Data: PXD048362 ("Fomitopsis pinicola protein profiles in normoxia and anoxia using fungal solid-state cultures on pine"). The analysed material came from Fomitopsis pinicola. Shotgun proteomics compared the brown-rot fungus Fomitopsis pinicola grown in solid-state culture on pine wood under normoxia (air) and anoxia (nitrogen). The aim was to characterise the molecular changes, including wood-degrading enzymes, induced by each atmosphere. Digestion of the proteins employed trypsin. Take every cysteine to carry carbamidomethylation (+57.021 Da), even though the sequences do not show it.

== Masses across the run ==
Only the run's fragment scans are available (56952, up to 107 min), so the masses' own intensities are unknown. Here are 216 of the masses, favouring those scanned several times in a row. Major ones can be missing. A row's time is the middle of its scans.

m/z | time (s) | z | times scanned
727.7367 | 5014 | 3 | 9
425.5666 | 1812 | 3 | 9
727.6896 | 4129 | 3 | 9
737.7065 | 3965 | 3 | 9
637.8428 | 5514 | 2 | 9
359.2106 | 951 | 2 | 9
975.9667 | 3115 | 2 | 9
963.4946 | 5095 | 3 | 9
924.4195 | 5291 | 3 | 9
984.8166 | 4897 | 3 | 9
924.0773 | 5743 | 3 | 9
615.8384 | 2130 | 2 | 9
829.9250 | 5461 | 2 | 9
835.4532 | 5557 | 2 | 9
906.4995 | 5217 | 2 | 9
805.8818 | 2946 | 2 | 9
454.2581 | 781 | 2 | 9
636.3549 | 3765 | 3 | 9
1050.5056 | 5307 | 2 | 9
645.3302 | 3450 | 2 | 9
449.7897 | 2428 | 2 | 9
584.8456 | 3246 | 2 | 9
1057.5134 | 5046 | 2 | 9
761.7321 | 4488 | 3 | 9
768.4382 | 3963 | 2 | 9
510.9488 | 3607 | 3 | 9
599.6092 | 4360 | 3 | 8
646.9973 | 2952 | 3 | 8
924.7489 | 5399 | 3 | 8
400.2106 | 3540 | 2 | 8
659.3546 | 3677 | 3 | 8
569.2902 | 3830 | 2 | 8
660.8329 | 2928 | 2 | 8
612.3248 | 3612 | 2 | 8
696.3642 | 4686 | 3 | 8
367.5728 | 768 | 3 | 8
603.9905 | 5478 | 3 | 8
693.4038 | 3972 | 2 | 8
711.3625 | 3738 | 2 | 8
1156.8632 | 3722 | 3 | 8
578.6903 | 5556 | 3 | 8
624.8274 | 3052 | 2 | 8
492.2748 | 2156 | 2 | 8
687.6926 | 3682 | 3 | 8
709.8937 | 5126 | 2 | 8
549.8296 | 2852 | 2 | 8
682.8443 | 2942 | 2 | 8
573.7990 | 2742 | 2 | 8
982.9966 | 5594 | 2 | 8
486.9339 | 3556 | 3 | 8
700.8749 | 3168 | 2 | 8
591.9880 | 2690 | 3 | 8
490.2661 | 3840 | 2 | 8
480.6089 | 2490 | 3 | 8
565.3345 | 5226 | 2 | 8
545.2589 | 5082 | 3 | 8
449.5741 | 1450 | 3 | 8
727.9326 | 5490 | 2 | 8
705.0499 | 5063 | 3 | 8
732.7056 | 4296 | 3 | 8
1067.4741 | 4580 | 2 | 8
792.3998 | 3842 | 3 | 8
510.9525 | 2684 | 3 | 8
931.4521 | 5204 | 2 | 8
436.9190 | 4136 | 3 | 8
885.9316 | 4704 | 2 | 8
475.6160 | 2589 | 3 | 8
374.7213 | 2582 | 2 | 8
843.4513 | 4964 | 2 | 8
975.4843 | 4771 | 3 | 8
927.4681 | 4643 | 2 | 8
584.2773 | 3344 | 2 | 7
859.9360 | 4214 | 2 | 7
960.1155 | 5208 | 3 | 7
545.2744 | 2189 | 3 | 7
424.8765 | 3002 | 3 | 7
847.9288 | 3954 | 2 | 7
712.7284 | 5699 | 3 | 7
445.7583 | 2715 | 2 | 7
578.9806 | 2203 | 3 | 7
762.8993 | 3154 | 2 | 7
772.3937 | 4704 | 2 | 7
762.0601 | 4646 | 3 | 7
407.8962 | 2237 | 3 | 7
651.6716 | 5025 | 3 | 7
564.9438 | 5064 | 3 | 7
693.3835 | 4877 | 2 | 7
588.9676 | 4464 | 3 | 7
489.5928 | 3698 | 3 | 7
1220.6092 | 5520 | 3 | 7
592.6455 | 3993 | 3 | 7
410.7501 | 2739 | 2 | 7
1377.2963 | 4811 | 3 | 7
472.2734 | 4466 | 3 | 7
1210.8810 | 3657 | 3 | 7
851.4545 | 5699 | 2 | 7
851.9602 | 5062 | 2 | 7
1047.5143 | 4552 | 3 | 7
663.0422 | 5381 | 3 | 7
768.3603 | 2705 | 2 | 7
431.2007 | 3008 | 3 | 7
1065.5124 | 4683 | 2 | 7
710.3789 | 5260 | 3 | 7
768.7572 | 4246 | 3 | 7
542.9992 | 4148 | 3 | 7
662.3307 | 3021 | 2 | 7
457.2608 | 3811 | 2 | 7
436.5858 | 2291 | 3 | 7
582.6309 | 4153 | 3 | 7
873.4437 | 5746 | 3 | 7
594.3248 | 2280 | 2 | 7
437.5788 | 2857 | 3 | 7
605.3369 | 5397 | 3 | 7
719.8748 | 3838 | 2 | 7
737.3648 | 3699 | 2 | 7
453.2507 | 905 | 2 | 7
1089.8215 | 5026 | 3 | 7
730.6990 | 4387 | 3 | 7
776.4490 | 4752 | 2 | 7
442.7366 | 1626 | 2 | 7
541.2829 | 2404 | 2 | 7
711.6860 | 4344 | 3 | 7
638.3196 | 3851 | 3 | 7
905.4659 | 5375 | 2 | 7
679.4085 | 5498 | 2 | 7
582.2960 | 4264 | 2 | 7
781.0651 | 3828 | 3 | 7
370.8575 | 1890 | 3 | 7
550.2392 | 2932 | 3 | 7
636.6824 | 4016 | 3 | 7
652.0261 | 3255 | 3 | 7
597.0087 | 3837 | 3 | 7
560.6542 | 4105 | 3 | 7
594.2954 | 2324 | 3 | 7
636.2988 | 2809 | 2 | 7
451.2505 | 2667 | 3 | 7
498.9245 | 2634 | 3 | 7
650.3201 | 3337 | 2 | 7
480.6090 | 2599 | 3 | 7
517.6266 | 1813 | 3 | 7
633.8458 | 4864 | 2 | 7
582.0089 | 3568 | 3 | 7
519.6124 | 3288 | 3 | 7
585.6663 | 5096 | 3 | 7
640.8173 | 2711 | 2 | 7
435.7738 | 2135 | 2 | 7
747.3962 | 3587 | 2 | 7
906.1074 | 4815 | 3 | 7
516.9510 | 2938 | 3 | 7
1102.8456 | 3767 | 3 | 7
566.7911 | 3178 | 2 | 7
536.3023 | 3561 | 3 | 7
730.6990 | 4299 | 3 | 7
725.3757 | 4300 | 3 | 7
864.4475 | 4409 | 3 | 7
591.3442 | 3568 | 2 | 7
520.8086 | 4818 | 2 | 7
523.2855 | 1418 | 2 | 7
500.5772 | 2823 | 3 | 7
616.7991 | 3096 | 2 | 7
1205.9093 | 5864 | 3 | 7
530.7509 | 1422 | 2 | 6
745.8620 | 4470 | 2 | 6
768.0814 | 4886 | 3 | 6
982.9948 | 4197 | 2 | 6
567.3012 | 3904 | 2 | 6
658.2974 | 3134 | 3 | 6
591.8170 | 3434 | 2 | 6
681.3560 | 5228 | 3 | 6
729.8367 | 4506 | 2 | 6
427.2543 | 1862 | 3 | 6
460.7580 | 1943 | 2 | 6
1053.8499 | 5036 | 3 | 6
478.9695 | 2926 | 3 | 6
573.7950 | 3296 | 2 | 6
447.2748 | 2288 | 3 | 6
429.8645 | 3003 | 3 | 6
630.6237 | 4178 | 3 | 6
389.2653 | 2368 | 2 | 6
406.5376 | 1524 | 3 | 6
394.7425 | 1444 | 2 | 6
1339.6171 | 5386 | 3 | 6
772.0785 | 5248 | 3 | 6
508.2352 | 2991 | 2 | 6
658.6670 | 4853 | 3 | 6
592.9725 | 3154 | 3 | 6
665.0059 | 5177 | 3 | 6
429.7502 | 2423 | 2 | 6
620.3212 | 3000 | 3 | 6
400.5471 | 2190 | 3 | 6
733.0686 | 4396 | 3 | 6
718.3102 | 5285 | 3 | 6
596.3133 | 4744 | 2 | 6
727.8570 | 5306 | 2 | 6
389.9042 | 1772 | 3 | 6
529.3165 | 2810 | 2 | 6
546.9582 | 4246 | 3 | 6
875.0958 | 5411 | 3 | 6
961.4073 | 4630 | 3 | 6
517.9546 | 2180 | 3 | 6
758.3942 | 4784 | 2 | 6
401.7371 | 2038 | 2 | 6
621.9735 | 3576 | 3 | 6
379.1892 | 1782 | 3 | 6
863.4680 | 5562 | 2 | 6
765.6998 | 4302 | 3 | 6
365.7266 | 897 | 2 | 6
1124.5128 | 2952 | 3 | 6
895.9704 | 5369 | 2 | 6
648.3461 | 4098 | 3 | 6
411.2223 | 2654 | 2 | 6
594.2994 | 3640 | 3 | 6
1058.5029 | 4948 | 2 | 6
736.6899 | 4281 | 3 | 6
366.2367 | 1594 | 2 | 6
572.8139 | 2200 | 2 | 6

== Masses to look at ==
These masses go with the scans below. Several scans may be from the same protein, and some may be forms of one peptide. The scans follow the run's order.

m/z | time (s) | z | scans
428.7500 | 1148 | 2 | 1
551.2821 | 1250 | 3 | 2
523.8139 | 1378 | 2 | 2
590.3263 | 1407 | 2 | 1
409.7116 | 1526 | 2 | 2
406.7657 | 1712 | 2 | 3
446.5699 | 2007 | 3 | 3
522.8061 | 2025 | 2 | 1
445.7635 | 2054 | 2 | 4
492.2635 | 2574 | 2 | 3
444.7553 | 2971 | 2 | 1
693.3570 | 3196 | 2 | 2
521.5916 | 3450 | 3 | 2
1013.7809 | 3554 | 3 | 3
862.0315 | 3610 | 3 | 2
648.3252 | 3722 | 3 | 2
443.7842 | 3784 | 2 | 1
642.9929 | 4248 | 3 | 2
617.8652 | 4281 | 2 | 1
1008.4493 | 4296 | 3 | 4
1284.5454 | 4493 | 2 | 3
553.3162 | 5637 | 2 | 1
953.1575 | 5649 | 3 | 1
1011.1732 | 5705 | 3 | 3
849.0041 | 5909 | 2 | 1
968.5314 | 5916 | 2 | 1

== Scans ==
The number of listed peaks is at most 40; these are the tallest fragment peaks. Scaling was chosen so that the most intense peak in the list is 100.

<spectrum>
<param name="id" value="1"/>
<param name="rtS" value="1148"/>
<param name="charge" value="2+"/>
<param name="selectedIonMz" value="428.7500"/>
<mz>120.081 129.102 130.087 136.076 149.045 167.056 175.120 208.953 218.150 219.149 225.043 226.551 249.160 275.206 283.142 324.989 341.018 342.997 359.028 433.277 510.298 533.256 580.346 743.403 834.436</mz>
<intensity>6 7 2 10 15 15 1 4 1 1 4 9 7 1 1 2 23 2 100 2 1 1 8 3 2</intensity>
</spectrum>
Labelled peaks: 120.081 -> Imm-F, 129.102 -> y1-H2O, 130.087 -> y1-NH3, 136.076 -> Imm-Y, 249.160 -> a2, 275.206 -> y2, 433.277 -> y4, 580.346 -> y5, 743.403 -> y6
Interpretation: LYFGTKK
Match confidence: 0.99
Protein: NADP-dependent oxidoreductase domain-containing protein (FOMPIDRAFT_1021762, S8G2E3, Fomitopsis schrenkii)

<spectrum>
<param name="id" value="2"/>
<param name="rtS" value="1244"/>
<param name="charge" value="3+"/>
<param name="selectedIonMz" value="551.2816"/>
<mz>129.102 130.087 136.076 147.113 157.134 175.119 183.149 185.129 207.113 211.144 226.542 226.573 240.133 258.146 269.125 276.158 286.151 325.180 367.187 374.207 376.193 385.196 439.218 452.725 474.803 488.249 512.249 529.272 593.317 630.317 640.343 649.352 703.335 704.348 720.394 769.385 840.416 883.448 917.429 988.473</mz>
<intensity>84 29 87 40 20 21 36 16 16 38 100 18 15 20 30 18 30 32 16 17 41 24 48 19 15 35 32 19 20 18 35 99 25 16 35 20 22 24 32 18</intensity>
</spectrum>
Labelled peaks: 129.102 -> y1-H2O, 130.087 -> y1-NH3, 136.076 -> Imm-Y, 147.113 -> y1, 183.149 -> int. PI-CO, 211.144 -> int. PI, 258.146 -> y2-H2O, 269.125 -> b2-NH3, 276.158 -> y2, 286.151 -> b2, 325.180 -> y5++, 374.207 -> int. PIY, 376.193 -> b6-H2O++, 385.196 -> b6++, 439.218 -> y3, 512.249 -> b4, 640.343 -> b5, 649.352 -> y5, 720.394 -> y6, 769.385 -> b6, 883.448 -> y7
Interpretation: ERPEKEYAPIYEK
Match confidence: 0.99
Protein: NADP-dependent oxidoreductase domain-containing protein (FOMPIDRAFT_1021762, S8G2E3, Fomitopsis schrenkii)

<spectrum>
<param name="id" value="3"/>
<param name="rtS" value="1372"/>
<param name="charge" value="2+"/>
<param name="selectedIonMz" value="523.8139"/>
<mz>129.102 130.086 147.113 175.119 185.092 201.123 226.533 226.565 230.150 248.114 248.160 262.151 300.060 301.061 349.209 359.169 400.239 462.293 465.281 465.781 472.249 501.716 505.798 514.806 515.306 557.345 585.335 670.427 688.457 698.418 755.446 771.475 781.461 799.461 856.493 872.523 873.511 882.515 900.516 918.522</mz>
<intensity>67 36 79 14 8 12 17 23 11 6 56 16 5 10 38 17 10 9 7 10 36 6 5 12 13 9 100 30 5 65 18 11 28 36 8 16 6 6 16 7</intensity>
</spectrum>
Labelled peaks: 129.102 -> y1-H2O, 130.086 -> y1-NH3, 147.113 -> y1, 230.150 -> y2-H2O, 248.160 -> y2, 349.209 -> y3, 359.169 -> b3, 400.239 -> b7++, 462.293 -> y4, 472.249 -> b4, 514.806 -> parent-H2O++, 515.306 -> parent-NH3++, 585.335 -> b5, 670.427 -> a6, 688.457 -> y6, 698.418 -> b6, 771.475 -> a7, 781.461 -> b7-H2O, 799.461 -> b7, 872.523 -> a8, 882.515 -> b8-H2O, 900.516 -> b8
Interpretation: RSDLIITTK
Match confidence: 0.99
Protein: NADP-dependent oxidoreductase domain-containing protein (FOMPIDRAFT_1021762, S8G2E3, Fomitopsis schrenkii)

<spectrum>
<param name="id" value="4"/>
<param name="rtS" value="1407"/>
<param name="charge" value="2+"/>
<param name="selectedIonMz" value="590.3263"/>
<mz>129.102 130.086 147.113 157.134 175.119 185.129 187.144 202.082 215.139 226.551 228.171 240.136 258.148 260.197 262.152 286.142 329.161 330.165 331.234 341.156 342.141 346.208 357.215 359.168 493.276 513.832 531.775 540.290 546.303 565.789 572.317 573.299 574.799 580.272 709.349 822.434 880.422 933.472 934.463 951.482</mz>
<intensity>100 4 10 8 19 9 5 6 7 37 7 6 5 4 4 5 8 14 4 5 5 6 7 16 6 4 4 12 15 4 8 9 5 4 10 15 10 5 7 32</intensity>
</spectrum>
Labelled peaks: 129.102 -> y1-H2O, 130.086 -> y1-NH3, 147.113 -> y1, 228.171 -> b2, 258.148 -> y2-NH3, 330.165 -> int. ELS, 346.208 -> y3, 357.215 -> b3, 493.276 -> y4, 531.775 -> y9-NH3++, 540.290 -> y9++, 709.349 -> y6, 822.434 -> y7, 933.472 -> y8-H2O, 934.463 -> y8-NH3, 951.482 -> y8
Interpretation: VKELSEFAQK at M+1
Match confidence: 0.99
Protein: NADP-dependent oxidoreductase domain-containing protein (FOMPIDRAFT_1021762, S8G2E3, Fomitopsis schrenkii)

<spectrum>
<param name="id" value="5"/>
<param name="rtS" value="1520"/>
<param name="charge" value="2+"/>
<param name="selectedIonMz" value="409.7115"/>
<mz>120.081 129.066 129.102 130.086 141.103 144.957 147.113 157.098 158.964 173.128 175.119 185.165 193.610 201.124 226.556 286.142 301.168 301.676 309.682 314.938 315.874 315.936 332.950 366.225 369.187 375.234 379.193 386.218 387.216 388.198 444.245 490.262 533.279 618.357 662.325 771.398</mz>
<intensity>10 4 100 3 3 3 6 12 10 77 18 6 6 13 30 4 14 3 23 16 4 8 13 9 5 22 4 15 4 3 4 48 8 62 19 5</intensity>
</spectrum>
Labelled peaks: 120.081 -> Imm-F, 129.102 -> a2, 157.098 -> b2, 175.119 -> y1, 286.142 -> b3, 369.187 -> y3-NH3, 386.218 -> y3, 533.279 -> y4, 662.325 -> y5
Interpretation: GVEFPNR
Match confidence: 0.40
Other possibilities: something else, 0.60
Protein: NADH:flavin oxidoreductase/NADH oxidase N-terminal domain-containing protein (FOMPIDRAFT_43421, S8EJL0, Fomitopsis schrenkii), if the peptide is right

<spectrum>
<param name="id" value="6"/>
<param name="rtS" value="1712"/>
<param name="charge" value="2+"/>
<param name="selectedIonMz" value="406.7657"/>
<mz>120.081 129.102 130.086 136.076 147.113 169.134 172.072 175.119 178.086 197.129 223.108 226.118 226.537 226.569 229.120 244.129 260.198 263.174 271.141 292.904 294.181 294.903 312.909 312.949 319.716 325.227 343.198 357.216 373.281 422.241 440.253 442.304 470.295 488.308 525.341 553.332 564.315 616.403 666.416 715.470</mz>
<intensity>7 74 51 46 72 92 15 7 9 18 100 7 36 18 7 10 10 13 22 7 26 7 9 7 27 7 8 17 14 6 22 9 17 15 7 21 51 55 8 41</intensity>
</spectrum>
Labelled peaks: 129.102 -> y1-H2O, 130.086 -> y1-NH3, 147.113 -> y1, 169.134 -> a2, 197.129 -> b2, 229.120 -> int. DI, 244.129 -> int. KD, 260.198 -> y2, 325.227 -> b3, 343.198 -> int. VKD, 357.216 -> int. KDI, 373.281 -> y3, 422.241 -> b4-H2O, 440.253 -> b4, 470.295 -> y4-H2O, 488.308 -> y4, 525.341 -> a5, 553.332 -> b5, 616.403 -> y5, 666.416 -> b6, 715.470 -> y6
Interpretation: PVKDIIK
Match confidence: 0.99
Protein: NADP-dependent oxidoreductase domain-containing protein (FOMPIDRAFT_1021762, S8G2E3, Fomitopsis schrenkii)

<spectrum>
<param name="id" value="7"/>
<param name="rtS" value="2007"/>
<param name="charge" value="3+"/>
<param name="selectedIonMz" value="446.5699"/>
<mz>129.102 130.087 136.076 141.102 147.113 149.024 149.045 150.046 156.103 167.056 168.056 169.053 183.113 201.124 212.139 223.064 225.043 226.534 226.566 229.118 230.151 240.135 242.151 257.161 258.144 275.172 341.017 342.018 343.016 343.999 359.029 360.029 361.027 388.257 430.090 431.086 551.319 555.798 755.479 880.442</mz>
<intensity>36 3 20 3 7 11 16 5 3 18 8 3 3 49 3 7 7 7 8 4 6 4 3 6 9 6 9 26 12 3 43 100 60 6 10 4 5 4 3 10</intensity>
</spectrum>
Labelled peaks: 129.102 -> y1-H2O, 130.087 -> y1-NH3, 136.076 -> Imm-Y, 147.113 -> y1, 201.124 -> a2, 229.118 -> b2, 257.161 -> y2-H2O, 258.144 -> y2-NH3, 275.172 -> y2, 388.257 -> y3, 551.319 -> y4, 880.442 -> y7
Interpretation: DLTKEEAYIQK
Match confidence: 0.99
Protein: ATP citrate synthase (FOMPIDRAFT_1056543, S8DIY9, Fomitopsis schrenkii)

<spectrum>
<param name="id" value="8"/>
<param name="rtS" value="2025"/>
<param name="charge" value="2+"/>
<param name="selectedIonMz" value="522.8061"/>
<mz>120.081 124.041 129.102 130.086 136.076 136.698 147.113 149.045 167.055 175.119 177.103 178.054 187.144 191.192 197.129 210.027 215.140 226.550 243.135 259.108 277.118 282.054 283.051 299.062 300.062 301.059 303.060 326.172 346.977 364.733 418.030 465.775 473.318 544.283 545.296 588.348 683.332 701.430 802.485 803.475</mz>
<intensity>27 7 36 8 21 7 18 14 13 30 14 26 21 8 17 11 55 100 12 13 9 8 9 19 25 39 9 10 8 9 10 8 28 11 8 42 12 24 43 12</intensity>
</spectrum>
Labelled peaks: 175.119 -> y1, 215.140 -> a2, 243.135 -> b2, 326.172 -> b3-H2O, 473.318 -> y4, 588.348 -> y5, 701.430 -> y6, 802.485 -> y7
Interpretation: ELTLDGIKR
Match confidence: 0.99
Protein: NADH:flavin oxidoreductase/NADH oxidase N-terminal domain-containing protein (FOMPIDRAFT_43421, S8EJL0, Fomitopsis schrenkii)

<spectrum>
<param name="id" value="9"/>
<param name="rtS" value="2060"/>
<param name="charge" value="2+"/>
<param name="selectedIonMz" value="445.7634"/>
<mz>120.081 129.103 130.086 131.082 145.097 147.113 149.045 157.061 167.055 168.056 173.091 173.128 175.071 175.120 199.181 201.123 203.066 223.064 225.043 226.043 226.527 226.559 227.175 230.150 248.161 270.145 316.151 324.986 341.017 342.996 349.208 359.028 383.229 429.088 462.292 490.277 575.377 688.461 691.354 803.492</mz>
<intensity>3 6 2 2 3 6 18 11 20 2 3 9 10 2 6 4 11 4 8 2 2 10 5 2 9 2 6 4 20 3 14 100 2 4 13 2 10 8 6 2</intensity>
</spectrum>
Against scan 3, the neutral mass is about 156.10 Da lighter. Recurring here: scan 3's y1, y2, y3, y4 and y6. Shifted by that mass: scan 3's b3 to 203.066 (b2 here), b4 to 316.151 (b3 here).
Labelled peaks: 129.103 -> y1-H2O, 130.086 -> y1-NH3, 147.113 -> y1, 175.071 -> a2, 203.066 -> b2, 230.150 -> y2-H2O, 248.161 -> y2, 316.151 -> b3, 349.208 -> y3, 462.292 -> y4, 575.377 -> y5, 688.461 -> y6, 803.492 -> y7
Interpretation: SDLIITTK
Match confidence: 0.99
Protein: NADP-dependent oxidoreductase domain-containing protein (FOMPIDRAFT_1021762, S8G2E3, Fomitopsis schrenkii)

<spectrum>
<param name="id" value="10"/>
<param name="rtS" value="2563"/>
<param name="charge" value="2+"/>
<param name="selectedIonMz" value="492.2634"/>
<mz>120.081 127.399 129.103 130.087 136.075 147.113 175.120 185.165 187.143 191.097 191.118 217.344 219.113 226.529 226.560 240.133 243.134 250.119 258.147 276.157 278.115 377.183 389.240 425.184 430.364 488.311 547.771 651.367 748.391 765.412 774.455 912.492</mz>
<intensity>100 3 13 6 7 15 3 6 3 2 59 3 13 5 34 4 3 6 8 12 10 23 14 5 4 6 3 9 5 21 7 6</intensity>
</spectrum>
Labelled peaks: 120.081 -> Imm-F, 129.103 -> y1-H2O, 130.087 -> y1-NH3, 136.075 -> Imm-Y, 147.113 -> y1, 191.118 -> a2, 219.113 -> b2, 243.134 -> int. IE, 250.119 -> int. NY-CO, 258.147 -> y2-H2O, 276.157 -> y2, 278.115 -> int. NY, 377.183 -> int. NYV, 389.240 -> y3, 425.184 -> int. FNY, 488.311 -> y4, 651.367 -> y5, 748.391 -> y6-NH3, 765.412 -> y6, 912.492 -> y7
Interpretation: AFNYVIEK
Match confidence: 0.99
Protein: NADP-dependent oxidoreductase domain-containing protein (FOMPIDRAFT_1021762, S8G2E3, Fomitopsis schrenkii)

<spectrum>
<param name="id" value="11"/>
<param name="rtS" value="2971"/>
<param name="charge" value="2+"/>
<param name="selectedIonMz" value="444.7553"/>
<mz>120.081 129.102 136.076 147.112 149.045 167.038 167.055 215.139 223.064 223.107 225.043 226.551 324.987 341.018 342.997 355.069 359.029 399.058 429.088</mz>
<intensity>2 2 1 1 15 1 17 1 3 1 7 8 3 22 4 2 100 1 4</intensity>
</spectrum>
Labelled peaks: 129.102 -> y1-H2O, 147.112 -> y1, 215.139 -> a2
Interpretation: ELTLDGIK
Match confidence: 0.60
Other possibilities: something else, 0.40
Protein: NADH:flavin oxidoreductase/NADH oxidase N-terminal domain-containing protein (FOMPIDRAFT_43421, S8EJL0, Fomitopsis schrenkii), if the peptide is right

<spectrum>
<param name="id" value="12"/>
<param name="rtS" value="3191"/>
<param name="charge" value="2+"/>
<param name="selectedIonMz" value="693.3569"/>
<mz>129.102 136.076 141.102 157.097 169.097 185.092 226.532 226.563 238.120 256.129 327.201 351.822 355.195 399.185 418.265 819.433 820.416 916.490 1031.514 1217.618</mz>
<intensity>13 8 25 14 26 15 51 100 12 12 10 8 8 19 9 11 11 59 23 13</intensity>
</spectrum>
Labelled peaks: 129.102 -> y1-H2O, 141.102 -> a2, 157.097 -> int. PS-CO, 169.097 -> b2, 185.092 -> int. PS, 238.120 -> b3-H2O, 256.129 -> b3, 327.201 -> a4, 355.195 -> b4, 399.185 -> int. PSVD, 418.265 -> y4, 819.433 -> y7, 916.490 -> y8, 1031.514 -> y9, 1217.618 -> y11
Interpretation: APSVDPSWQLGTK
Match confidence: 0.99
Protein: ATP citrate synthase (FOMPIDRAFT_1056543, S8DIY9, Fomitopsis schrenkii)

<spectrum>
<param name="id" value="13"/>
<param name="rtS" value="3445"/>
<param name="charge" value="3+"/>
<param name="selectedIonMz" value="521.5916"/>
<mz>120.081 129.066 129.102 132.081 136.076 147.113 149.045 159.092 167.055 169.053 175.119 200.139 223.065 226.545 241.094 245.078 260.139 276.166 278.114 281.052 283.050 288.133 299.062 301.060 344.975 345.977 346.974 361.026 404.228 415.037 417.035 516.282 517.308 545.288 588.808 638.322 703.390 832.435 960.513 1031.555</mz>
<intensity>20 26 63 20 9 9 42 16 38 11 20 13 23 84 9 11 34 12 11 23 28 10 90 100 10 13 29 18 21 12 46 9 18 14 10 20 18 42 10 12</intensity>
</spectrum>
Labelled peaks: 159.092 -> Imm-W, 175.119 -> y1, 260.139 -> a2, 276.166 -> y2, 288.133 -> b2, 404.228 -> y3, 516.282 -> y8++, 517.308 -> y4, 638.322 -> y10++, 703.390 -> y5, 832.435 -> y6, 960.513 -> y7, 1031.555 -> y8
Interpretation: TWDEAKEWIQTR
Match confidence: 0.99
Protein: ATP citrate synthase (FOMPIDRAFT_1056543, S8DIY9, Fomitopsis schrenkii)

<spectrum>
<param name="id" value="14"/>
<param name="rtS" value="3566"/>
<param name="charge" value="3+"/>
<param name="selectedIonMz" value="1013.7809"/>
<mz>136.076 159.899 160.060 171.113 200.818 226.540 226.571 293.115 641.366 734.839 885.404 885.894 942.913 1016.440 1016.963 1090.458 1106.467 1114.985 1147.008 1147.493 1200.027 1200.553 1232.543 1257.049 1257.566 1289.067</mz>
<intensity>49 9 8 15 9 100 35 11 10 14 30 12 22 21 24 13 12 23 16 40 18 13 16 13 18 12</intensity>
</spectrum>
Labelled peaks: 136.076 -> Imm-Y, 171.113 -> b2, 734.839 -> y13++, 885.404 -> y16++, 942.913 -> y17++, 1016.440 -> y18++, 1114.985 -> y20-CH4SO++, 1147.008 -> y20++, 1289.067 -> y23++
Interpretation: VAYENGINM[+15.9949]FDTAEGYSEGESEREIGR
Match confidence: 0.90
Protein: NADP-dependent oxidoreductase domain-containing protein (FOMPIDRAFT_1021762, S8G2E3, Fomitopsis schrenkii)

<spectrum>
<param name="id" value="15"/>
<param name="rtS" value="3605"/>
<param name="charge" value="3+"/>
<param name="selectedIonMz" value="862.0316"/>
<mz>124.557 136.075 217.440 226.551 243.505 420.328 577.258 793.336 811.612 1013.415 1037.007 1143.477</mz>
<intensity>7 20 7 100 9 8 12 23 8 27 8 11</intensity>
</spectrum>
Labelled peaks: 136.075 -> Imm-Y, 577.258 -> b5, 793.336 -> y7, 1013.415 -> y9
Interpretation: VAYENGINM[+15.9949]FDTAEGYSEGESER
Match confidence: 0.60
Other possibilities: something else, 0.40
Protein: NADP-dependent oxidoreductase domain-containing protein (FOMPIDRAFT_1021762, S8G2E3, Fomitopsis schrenkii), if the peptide is right

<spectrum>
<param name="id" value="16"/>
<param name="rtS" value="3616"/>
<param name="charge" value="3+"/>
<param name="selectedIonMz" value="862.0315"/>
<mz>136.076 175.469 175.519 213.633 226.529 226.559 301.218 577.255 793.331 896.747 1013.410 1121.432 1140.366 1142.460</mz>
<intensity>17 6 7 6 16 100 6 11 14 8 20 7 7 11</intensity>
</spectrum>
Labelled peaks: 136.076 -> Imm-Y, 577.255 -> b5, 793.331 -> y7, 1013.410 -> y9, 1142.460 -> y10
Interpretation: VAYENGINM[+15.9949]FDTAEGYSEGESER
Match confidence: 0.60
Other possibilities: something else, 0.40
Protein: NADP-dependent oxidoreductase domain-containing protein (FOMPIDRAFT_1021762, S8G2E3, Fomitopsis schrenkii), if the peptide is right

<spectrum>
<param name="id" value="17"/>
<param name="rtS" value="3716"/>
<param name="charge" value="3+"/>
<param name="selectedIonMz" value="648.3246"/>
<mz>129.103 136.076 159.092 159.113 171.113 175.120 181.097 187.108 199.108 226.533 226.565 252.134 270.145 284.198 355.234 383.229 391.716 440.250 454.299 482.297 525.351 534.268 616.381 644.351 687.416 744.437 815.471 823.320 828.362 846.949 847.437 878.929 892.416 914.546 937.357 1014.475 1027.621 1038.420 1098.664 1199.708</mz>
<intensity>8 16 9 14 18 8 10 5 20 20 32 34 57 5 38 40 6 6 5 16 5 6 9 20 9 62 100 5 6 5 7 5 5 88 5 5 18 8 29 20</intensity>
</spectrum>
Labelled peaks: 159.092 -> Imm-W, 159.113 -> a2, 175.120 -> y1, 187.108 -> b2, 644.351 -> y6, 878.929 -> y16++, 1014.475 -> b10
Interpretation: SVSADRGPPM[+15.9949]VWPAPFGR
Match confidence: 0.60
Other possibilities: something else, 0.40
Protein: ATP citrate synthase (FOMPIDRAFT_1056543, S8DIY9, Fomitopsis schrenkii), if the peptide is right

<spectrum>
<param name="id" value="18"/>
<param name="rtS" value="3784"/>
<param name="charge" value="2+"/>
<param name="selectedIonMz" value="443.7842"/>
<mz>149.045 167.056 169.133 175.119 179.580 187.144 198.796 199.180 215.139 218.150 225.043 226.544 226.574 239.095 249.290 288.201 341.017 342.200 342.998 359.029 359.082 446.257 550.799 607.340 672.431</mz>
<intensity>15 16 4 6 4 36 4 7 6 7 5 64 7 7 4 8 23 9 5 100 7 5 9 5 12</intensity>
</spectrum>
Labelled peaks: 187.144 -> a2, 215.139 -> b2, 218.150 -> y2, 446.257 -> y4, 672.431 -> y6
Interpretation: TLLLDIAK
Match confidence: 0.40
Other possibilities: something else, 0.60
Protein: Phospho-2-dehydro-3-deoxyheptonate aldolase (FOMPIDRAFT_1111832, S8EM33, Fomitopsis schrenkii), if the peptide is right

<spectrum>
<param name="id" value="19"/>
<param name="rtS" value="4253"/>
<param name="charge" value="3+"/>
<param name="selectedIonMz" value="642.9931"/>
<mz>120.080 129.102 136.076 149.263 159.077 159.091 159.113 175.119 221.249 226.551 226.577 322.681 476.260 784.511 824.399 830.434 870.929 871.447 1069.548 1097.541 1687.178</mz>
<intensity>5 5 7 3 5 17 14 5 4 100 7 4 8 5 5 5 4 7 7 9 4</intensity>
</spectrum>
Labelled peaks: 120.080 -> Imm-F, 159.091 -> Imm-W, 159.113 -> a2, 175.119 -> y1, 322.681 -> y6++, 476.260 -> y4, 830.434 -> y7, 870.929 -> y16++, 1069.548 -> a11, 1097.541 -> b11
Interpretation: SVSADRGPPMVWPAPFGR
Match confidence: 0.90
Protein: ATP citrate synthase (FOMPIDRAFT_1056543, S8DIY9, Fomitopsis schrenkii)

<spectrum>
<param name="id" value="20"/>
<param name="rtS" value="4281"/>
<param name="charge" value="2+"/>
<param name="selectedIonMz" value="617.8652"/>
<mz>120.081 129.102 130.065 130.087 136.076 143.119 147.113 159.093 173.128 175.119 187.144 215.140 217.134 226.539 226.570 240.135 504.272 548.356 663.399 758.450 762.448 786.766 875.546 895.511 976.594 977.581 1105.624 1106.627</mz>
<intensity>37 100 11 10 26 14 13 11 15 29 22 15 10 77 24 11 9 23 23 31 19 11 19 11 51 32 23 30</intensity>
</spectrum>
Labelled peaks: 120.081 -> Imm-F, 175.119 -> y1, 240.135 -> b2-H2O, 548.356 -> y4, 762.448 -> y6, 875.546 -> y7, 976.594 -> y8, 1105.624 -> y9, 1106.627 -> y9 iso1
Interpretation: KETLVDFLIR at M+1
Match confidence: 0.99
Protein: ATP citrate synthase (FOMPIDRAFT_1056543, S8DIY9, Fomitopsis schrenkii)

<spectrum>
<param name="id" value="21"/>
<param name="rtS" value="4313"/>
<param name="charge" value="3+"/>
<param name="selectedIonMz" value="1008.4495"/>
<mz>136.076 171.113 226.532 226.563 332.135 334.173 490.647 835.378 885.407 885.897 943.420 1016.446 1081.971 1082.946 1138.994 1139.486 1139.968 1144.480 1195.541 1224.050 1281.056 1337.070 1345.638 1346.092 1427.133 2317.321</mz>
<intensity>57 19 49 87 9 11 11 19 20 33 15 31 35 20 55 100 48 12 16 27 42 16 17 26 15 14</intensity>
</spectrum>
Relative to scan 14, this peptide measures about 15.99 Da lighter. The peaks in common include that scan's b2, y16++ and y18++. Moved by the same mass, divided by the ion's charge: that scan's y20++ to 1138.994, y23++ to 1281.056.
Labelled peaks: 136.076 -> Imm-Y, 171.113 -> b2, 334.173 -> b3, 885.407 -> y16++, 1016.446 -> y18++, 1081.971 -> y19++, 1138.994 -> y20++, 1139.486 -> y20++ iso1, 1195.541 -> y21++, 1224.050 -> y22++, 1281.056 -> y23++, 1337.070 -> y24-NH3++, 1427.133 -> y25++
Interpretation: VAYENGINMFDTAEGYSEGESEREIGR
Match confidence: 0.90
Protein: NADP-dependent oxidoreductase domain-containing protein (FOMPIDRAFT_1021762, S8G2E3, Fomitopsis schrenkii)

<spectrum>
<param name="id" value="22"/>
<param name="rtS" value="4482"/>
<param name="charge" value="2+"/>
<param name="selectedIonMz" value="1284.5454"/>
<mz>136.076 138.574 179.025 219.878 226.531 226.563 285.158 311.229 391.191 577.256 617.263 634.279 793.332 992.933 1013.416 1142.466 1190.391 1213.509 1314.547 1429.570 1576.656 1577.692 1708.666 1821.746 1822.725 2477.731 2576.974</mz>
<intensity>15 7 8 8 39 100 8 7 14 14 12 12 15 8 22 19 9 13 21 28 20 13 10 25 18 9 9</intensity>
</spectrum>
Labelled peaks: 136.076 -> Imm-Y, 285.158 -> int. NGI, 391.191 -> y3, 577.256 -> b5, 617.263 -> b6-NH3, 634.279 -> b6, 793.332 -> y7, 1013.416 -> y9, 1142.466 -> y10, 1213.509 -> y11, 1314.547 -> y12, 1429.570 -> y13, 1576.656 -> y14, 1821.746 -> y16
Interpretation: VAYENGINMFDTAEGYSEGESER
Match confidence: 0.99
Protein: NADP-dependent oxidoreductase domain-containing protein (FOMPIDRAFT_1021762, S8G2E3, Fomitopsis schrenkii)

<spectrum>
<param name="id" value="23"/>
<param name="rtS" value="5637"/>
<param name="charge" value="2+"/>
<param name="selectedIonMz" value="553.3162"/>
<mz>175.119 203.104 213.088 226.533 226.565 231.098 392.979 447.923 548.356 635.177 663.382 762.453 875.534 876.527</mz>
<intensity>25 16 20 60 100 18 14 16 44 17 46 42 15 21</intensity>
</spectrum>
Labelled peaks: 175.119 -> y1, 203.104 -> a2, 213.088 -> b2-H2O, 231.098 -> b2, 548.356 -> y4, 663.382 -> y5, 762.453 -> y6, 875.534 -> y7
Interpretation: ETLVDFLIR
Match confidence: 0.99
Protein: ATP citrate synthase (FOMPIDRAFT_1056543, S8DIY9, Fomitopsis schrenkii)

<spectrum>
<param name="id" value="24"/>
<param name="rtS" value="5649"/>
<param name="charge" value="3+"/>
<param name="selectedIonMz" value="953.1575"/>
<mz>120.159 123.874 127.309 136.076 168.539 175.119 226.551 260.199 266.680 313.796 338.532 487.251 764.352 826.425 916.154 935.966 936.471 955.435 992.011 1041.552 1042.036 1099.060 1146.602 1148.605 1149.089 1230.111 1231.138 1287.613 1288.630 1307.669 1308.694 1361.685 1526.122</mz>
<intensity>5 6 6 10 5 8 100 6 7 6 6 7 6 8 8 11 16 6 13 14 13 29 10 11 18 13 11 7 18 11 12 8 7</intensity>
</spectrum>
Labelled peaks: 136.076 -> Imm-Y, 175.119 -> y1, 826.425 -> y14++, 992.011 -> y17++, 1041.552 -> b19++, 1099.060 -> y19++, 1146.602 -> y10, 1148.605 -> y20++, 1230.111 -> y21++, 1287.613 -> y22++
Interpretation: LGLDYVDVLFAHRPDSSVPMEEIVR
Match confidence: 0.90
Protein: NADP-dependent oxidoreductase domain-containing protein (FOMPIDRAFT_1021762, S8G2E3, Fomitopsis schrenkii)

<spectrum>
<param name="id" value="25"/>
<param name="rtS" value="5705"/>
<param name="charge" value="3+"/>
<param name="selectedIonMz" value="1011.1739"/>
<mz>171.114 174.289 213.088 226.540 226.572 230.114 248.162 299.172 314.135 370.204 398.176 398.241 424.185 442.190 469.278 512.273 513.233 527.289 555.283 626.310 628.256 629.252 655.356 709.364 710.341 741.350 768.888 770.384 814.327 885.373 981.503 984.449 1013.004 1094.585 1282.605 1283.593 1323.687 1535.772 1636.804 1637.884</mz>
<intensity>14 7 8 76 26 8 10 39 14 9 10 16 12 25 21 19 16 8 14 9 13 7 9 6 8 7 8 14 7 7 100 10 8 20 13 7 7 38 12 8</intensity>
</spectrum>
Labelled peaks: 171.114 -> b2, 213.088 -> int. DP, 230.114 -> int. TQ, 248.162 -> y2, 299.172 -> b3, 314.135 -> int. TPD, 398.241 -> b4, 442.190 -> int. PETN, 469.278 -> b5, 512.273 -> y4, 513.233 -> int. PETNA, 655.356 -> b6, 770.384 -> b7, 981.503 -> y8, 1094.585 -> y9, 1282.605 -> b12, 1323.687 -> y11, 1535.772 -> y13, 1636.804 -> y14
Interpretation: VAQVAWDPETNAITPDTQLPSWVYTTK
Match confidence: 0.99
Protein: ATP citrate synthase (FOMPIDRAFT_1056543, S8DIY9, Fomitopsis schrenkii)

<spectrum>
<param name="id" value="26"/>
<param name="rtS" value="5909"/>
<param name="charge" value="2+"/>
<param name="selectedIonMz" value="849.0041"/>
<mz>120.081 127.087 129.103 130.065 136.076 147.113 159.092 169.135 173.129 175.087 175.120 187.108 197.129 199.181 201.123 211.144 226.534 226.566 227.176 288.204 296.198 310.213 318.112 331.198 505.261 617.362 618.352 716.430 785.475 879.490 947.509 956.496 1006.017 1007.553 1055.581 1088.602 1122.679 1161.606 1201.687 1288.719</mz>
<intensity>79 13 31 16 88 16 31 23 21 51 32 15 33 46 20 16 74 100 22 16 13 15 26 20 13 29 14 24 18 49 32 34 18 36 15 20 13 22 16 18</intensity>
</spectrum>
Labelled peaks: 129.103 -> y1-H2O, 147.113 -> y1, 159.092 -> Imm-W, 169.135 -> a2, 197.129 -> b2, 296.198 -> b3, 1088.602 -> y11, 1201.687 -> y12, 1288.719 -> y13
Interpretation: VPVLSLGGWLTIGGTVK
Match confidence: 0.90
Protein: NADP-dependent oxidoreductase domain-containing protein (FOMPIDRAFT_1021762, S8G2E3, Fomitopsis schrenkii)

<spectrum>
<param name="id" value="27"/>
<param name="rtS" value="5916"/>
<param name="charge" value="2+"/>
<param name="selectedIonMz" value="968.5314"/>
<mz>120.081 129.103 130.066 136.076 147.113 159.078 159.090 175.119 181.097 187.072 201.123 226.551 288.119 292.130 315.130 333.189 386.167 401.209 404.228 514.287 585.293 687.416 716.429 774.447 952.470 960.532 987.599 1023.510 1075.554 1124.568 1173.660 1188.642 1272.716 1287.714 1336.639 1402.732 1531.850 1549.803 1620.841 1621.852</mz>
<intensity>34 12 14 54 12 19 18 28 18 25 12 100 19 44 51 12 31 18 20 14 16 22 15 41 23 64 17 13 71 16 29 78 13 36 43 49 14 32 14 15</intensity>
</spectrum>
Labelled peaks: 129.103 -> y1-H2O, 136.076 -> Imm-Y, 147.113 -> y1, 159.090 -> Imm-W, 292.130 -> b2, 716.429 -> y8, 987.599 -> y11, 1173.660 -> y12, 1272.716 -> y13, 1531.850 -> y16
Interpretation: YQIGTTVWSALAGGLLTGK
Match confidence: 0.90
Protein: NADP-dependent oxidoreductase domain-containing protein (FOMPIDRAFT_1021762, S8G2E3, Fomitopsis schrenkii)

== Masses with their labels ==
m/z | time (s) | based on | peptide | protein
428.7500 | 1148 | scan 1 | LYFGTKK | NADP-dependent oxidoreductase domain-containing protein (S8G2E3)
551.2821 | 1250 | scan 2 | ERPEKEYAPIYEK | NADP-dependent oxidoreductase domain-containing protein (S8G2E3)
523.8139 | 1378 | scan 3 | RSDLIITTK | NADP-dependent oxidoreductase domain-containing protein (S8G2E3)
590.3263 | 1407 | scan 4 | VKELSEFAQK at M+1 | NADP-dependent oxidoreductase domain-containing protein (S8G2E3)
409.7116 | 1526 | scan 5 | GVEFPNR (only a guess) | NADH:flavin oxidoreductase/NADH oxidase N-terminal domain-containing protein (S8EJL0), if the peptide is right
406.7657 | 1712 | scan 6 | PVKDIIK | NADP-dependent oxidoreductase domain-containing protein (S8G2E3)
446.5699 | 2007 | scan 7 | DLTKEEAYIQK | ATP citrate synthase (S8DIY9)
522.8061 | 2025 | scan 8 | ELTLDGIKR | NADH:flavin oxidoreductase/NADH oxidase N-terminal domain-containing protein (S8EJL0)
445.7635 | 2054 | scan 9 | SDLIITTK | NADP-dependent oxidoreductase domain-containing protein (S8G2E3)
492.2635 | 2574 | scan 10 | AFNYVIEK | NADP-dependent oxidoreductase domain-containing protein (S8G2E3)
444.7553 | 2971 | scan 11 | ELTLDGIK (uncertain) | NADH:flavin oxidoreductase/NADH oxidase N-terminal domain-containing protein (S8EJL0), if the peptide is right
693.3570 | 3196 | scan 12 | APSVDPSWQLGTK | ATP citrate synthase (S8DIY9)
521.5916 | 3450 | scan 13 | TWDEAKEWIQTR | ATP citrate synthase (S8DIY9)
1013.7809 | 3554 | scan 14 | VAYENGINM[+15.9949]FDTAEGYSEGESEREIGR | NADP-dependent oxidoreductase domain-containing protein (S8G2E3)
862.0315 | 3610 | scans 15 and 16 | VAYENGINM[+15.9949]FDTAEGYSEGESER (uncertain) | NADP-dependent oxidoreductase domain-containing protein (S8G2E3), if the peptide is right
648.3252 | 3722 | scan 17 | SVSADRGPPM[+15.9949]VWPAPFGR (uncertain) | ATP citrate synthase (S8DIY9), if the peptide is right
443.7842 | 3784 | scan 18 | TLLLDIAK (only a guess) | Phospho-2-dehydro-3-deoxyheptonate aldolase (S8EM33), if the peptide is right
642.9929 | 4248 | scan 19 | SVSADRGPPMVWPAPFGR | ATP citrate synthase (S8DIY9)
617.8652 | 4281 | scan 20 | KETLVDFLIR at M+1 | ATP citrate synthase (S8DIY9)
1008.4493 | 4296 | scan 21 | VAYENGINMFDTAEGYSEGESEREIGR | NADP-dependent oxidoreductase domain-containing protein (S8G2E3)
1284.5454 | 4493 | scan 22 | VAYENGINMFDTAEGYSEGESER | NADP-dependent oxidoreductase domain-containing protein (S8G2E3)
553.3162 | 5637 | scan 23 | ETLVDFLIR | ATP citrate synthase (S8DIY9)
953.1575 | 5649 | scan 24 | LGLDYVDVLFAHRPDSSVPMEEIVR | NADP-dependent oxidoreductase domain-containing protein (S8G2E3)
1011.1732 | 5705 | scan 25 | VAQVAWDPETNAITPDTQLPSWVYTTK | ATP citrate synthase (S8DIY9)
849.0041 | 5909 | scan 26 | VPVLSLGGWLTIGGTVK | NADP-dependent oxidoreductase domain-containing protein (S8G2E3)
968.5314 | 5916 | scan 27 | YQIGTTVWSALAGGLLTGK | NADP-dependent oxidoreductase domain-containing protein (S8G2E3)

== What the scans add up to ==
- Scans 1, 2, 3, 4, 6, 9, 10, 14, 21, 22, 24, 26 and 27: 12 peptides of NADP-dependent oxidoreductase domain-containing protein (FOMPIDRAFT_1021762, S8G2E3, Fomitopsis schrenkii). These scans cover residues 24-40, 43-76, 85-100, 124-156, 200-231 and 270-279 of its 363 residues. Scans 15 and 16 may belong here too.
- Scans 7, 12, 13, 19, 20, 23 and 25: 7 peptides of ATP citrate synthase (FOMPIDRAFT_1056543, S8DIY9, Fomitopsis schrenkii). These scans cover residues 22-34, 42-68, 91-102, 193-202 and 276-304 of its 366 residues. Scan 17 may belong here too.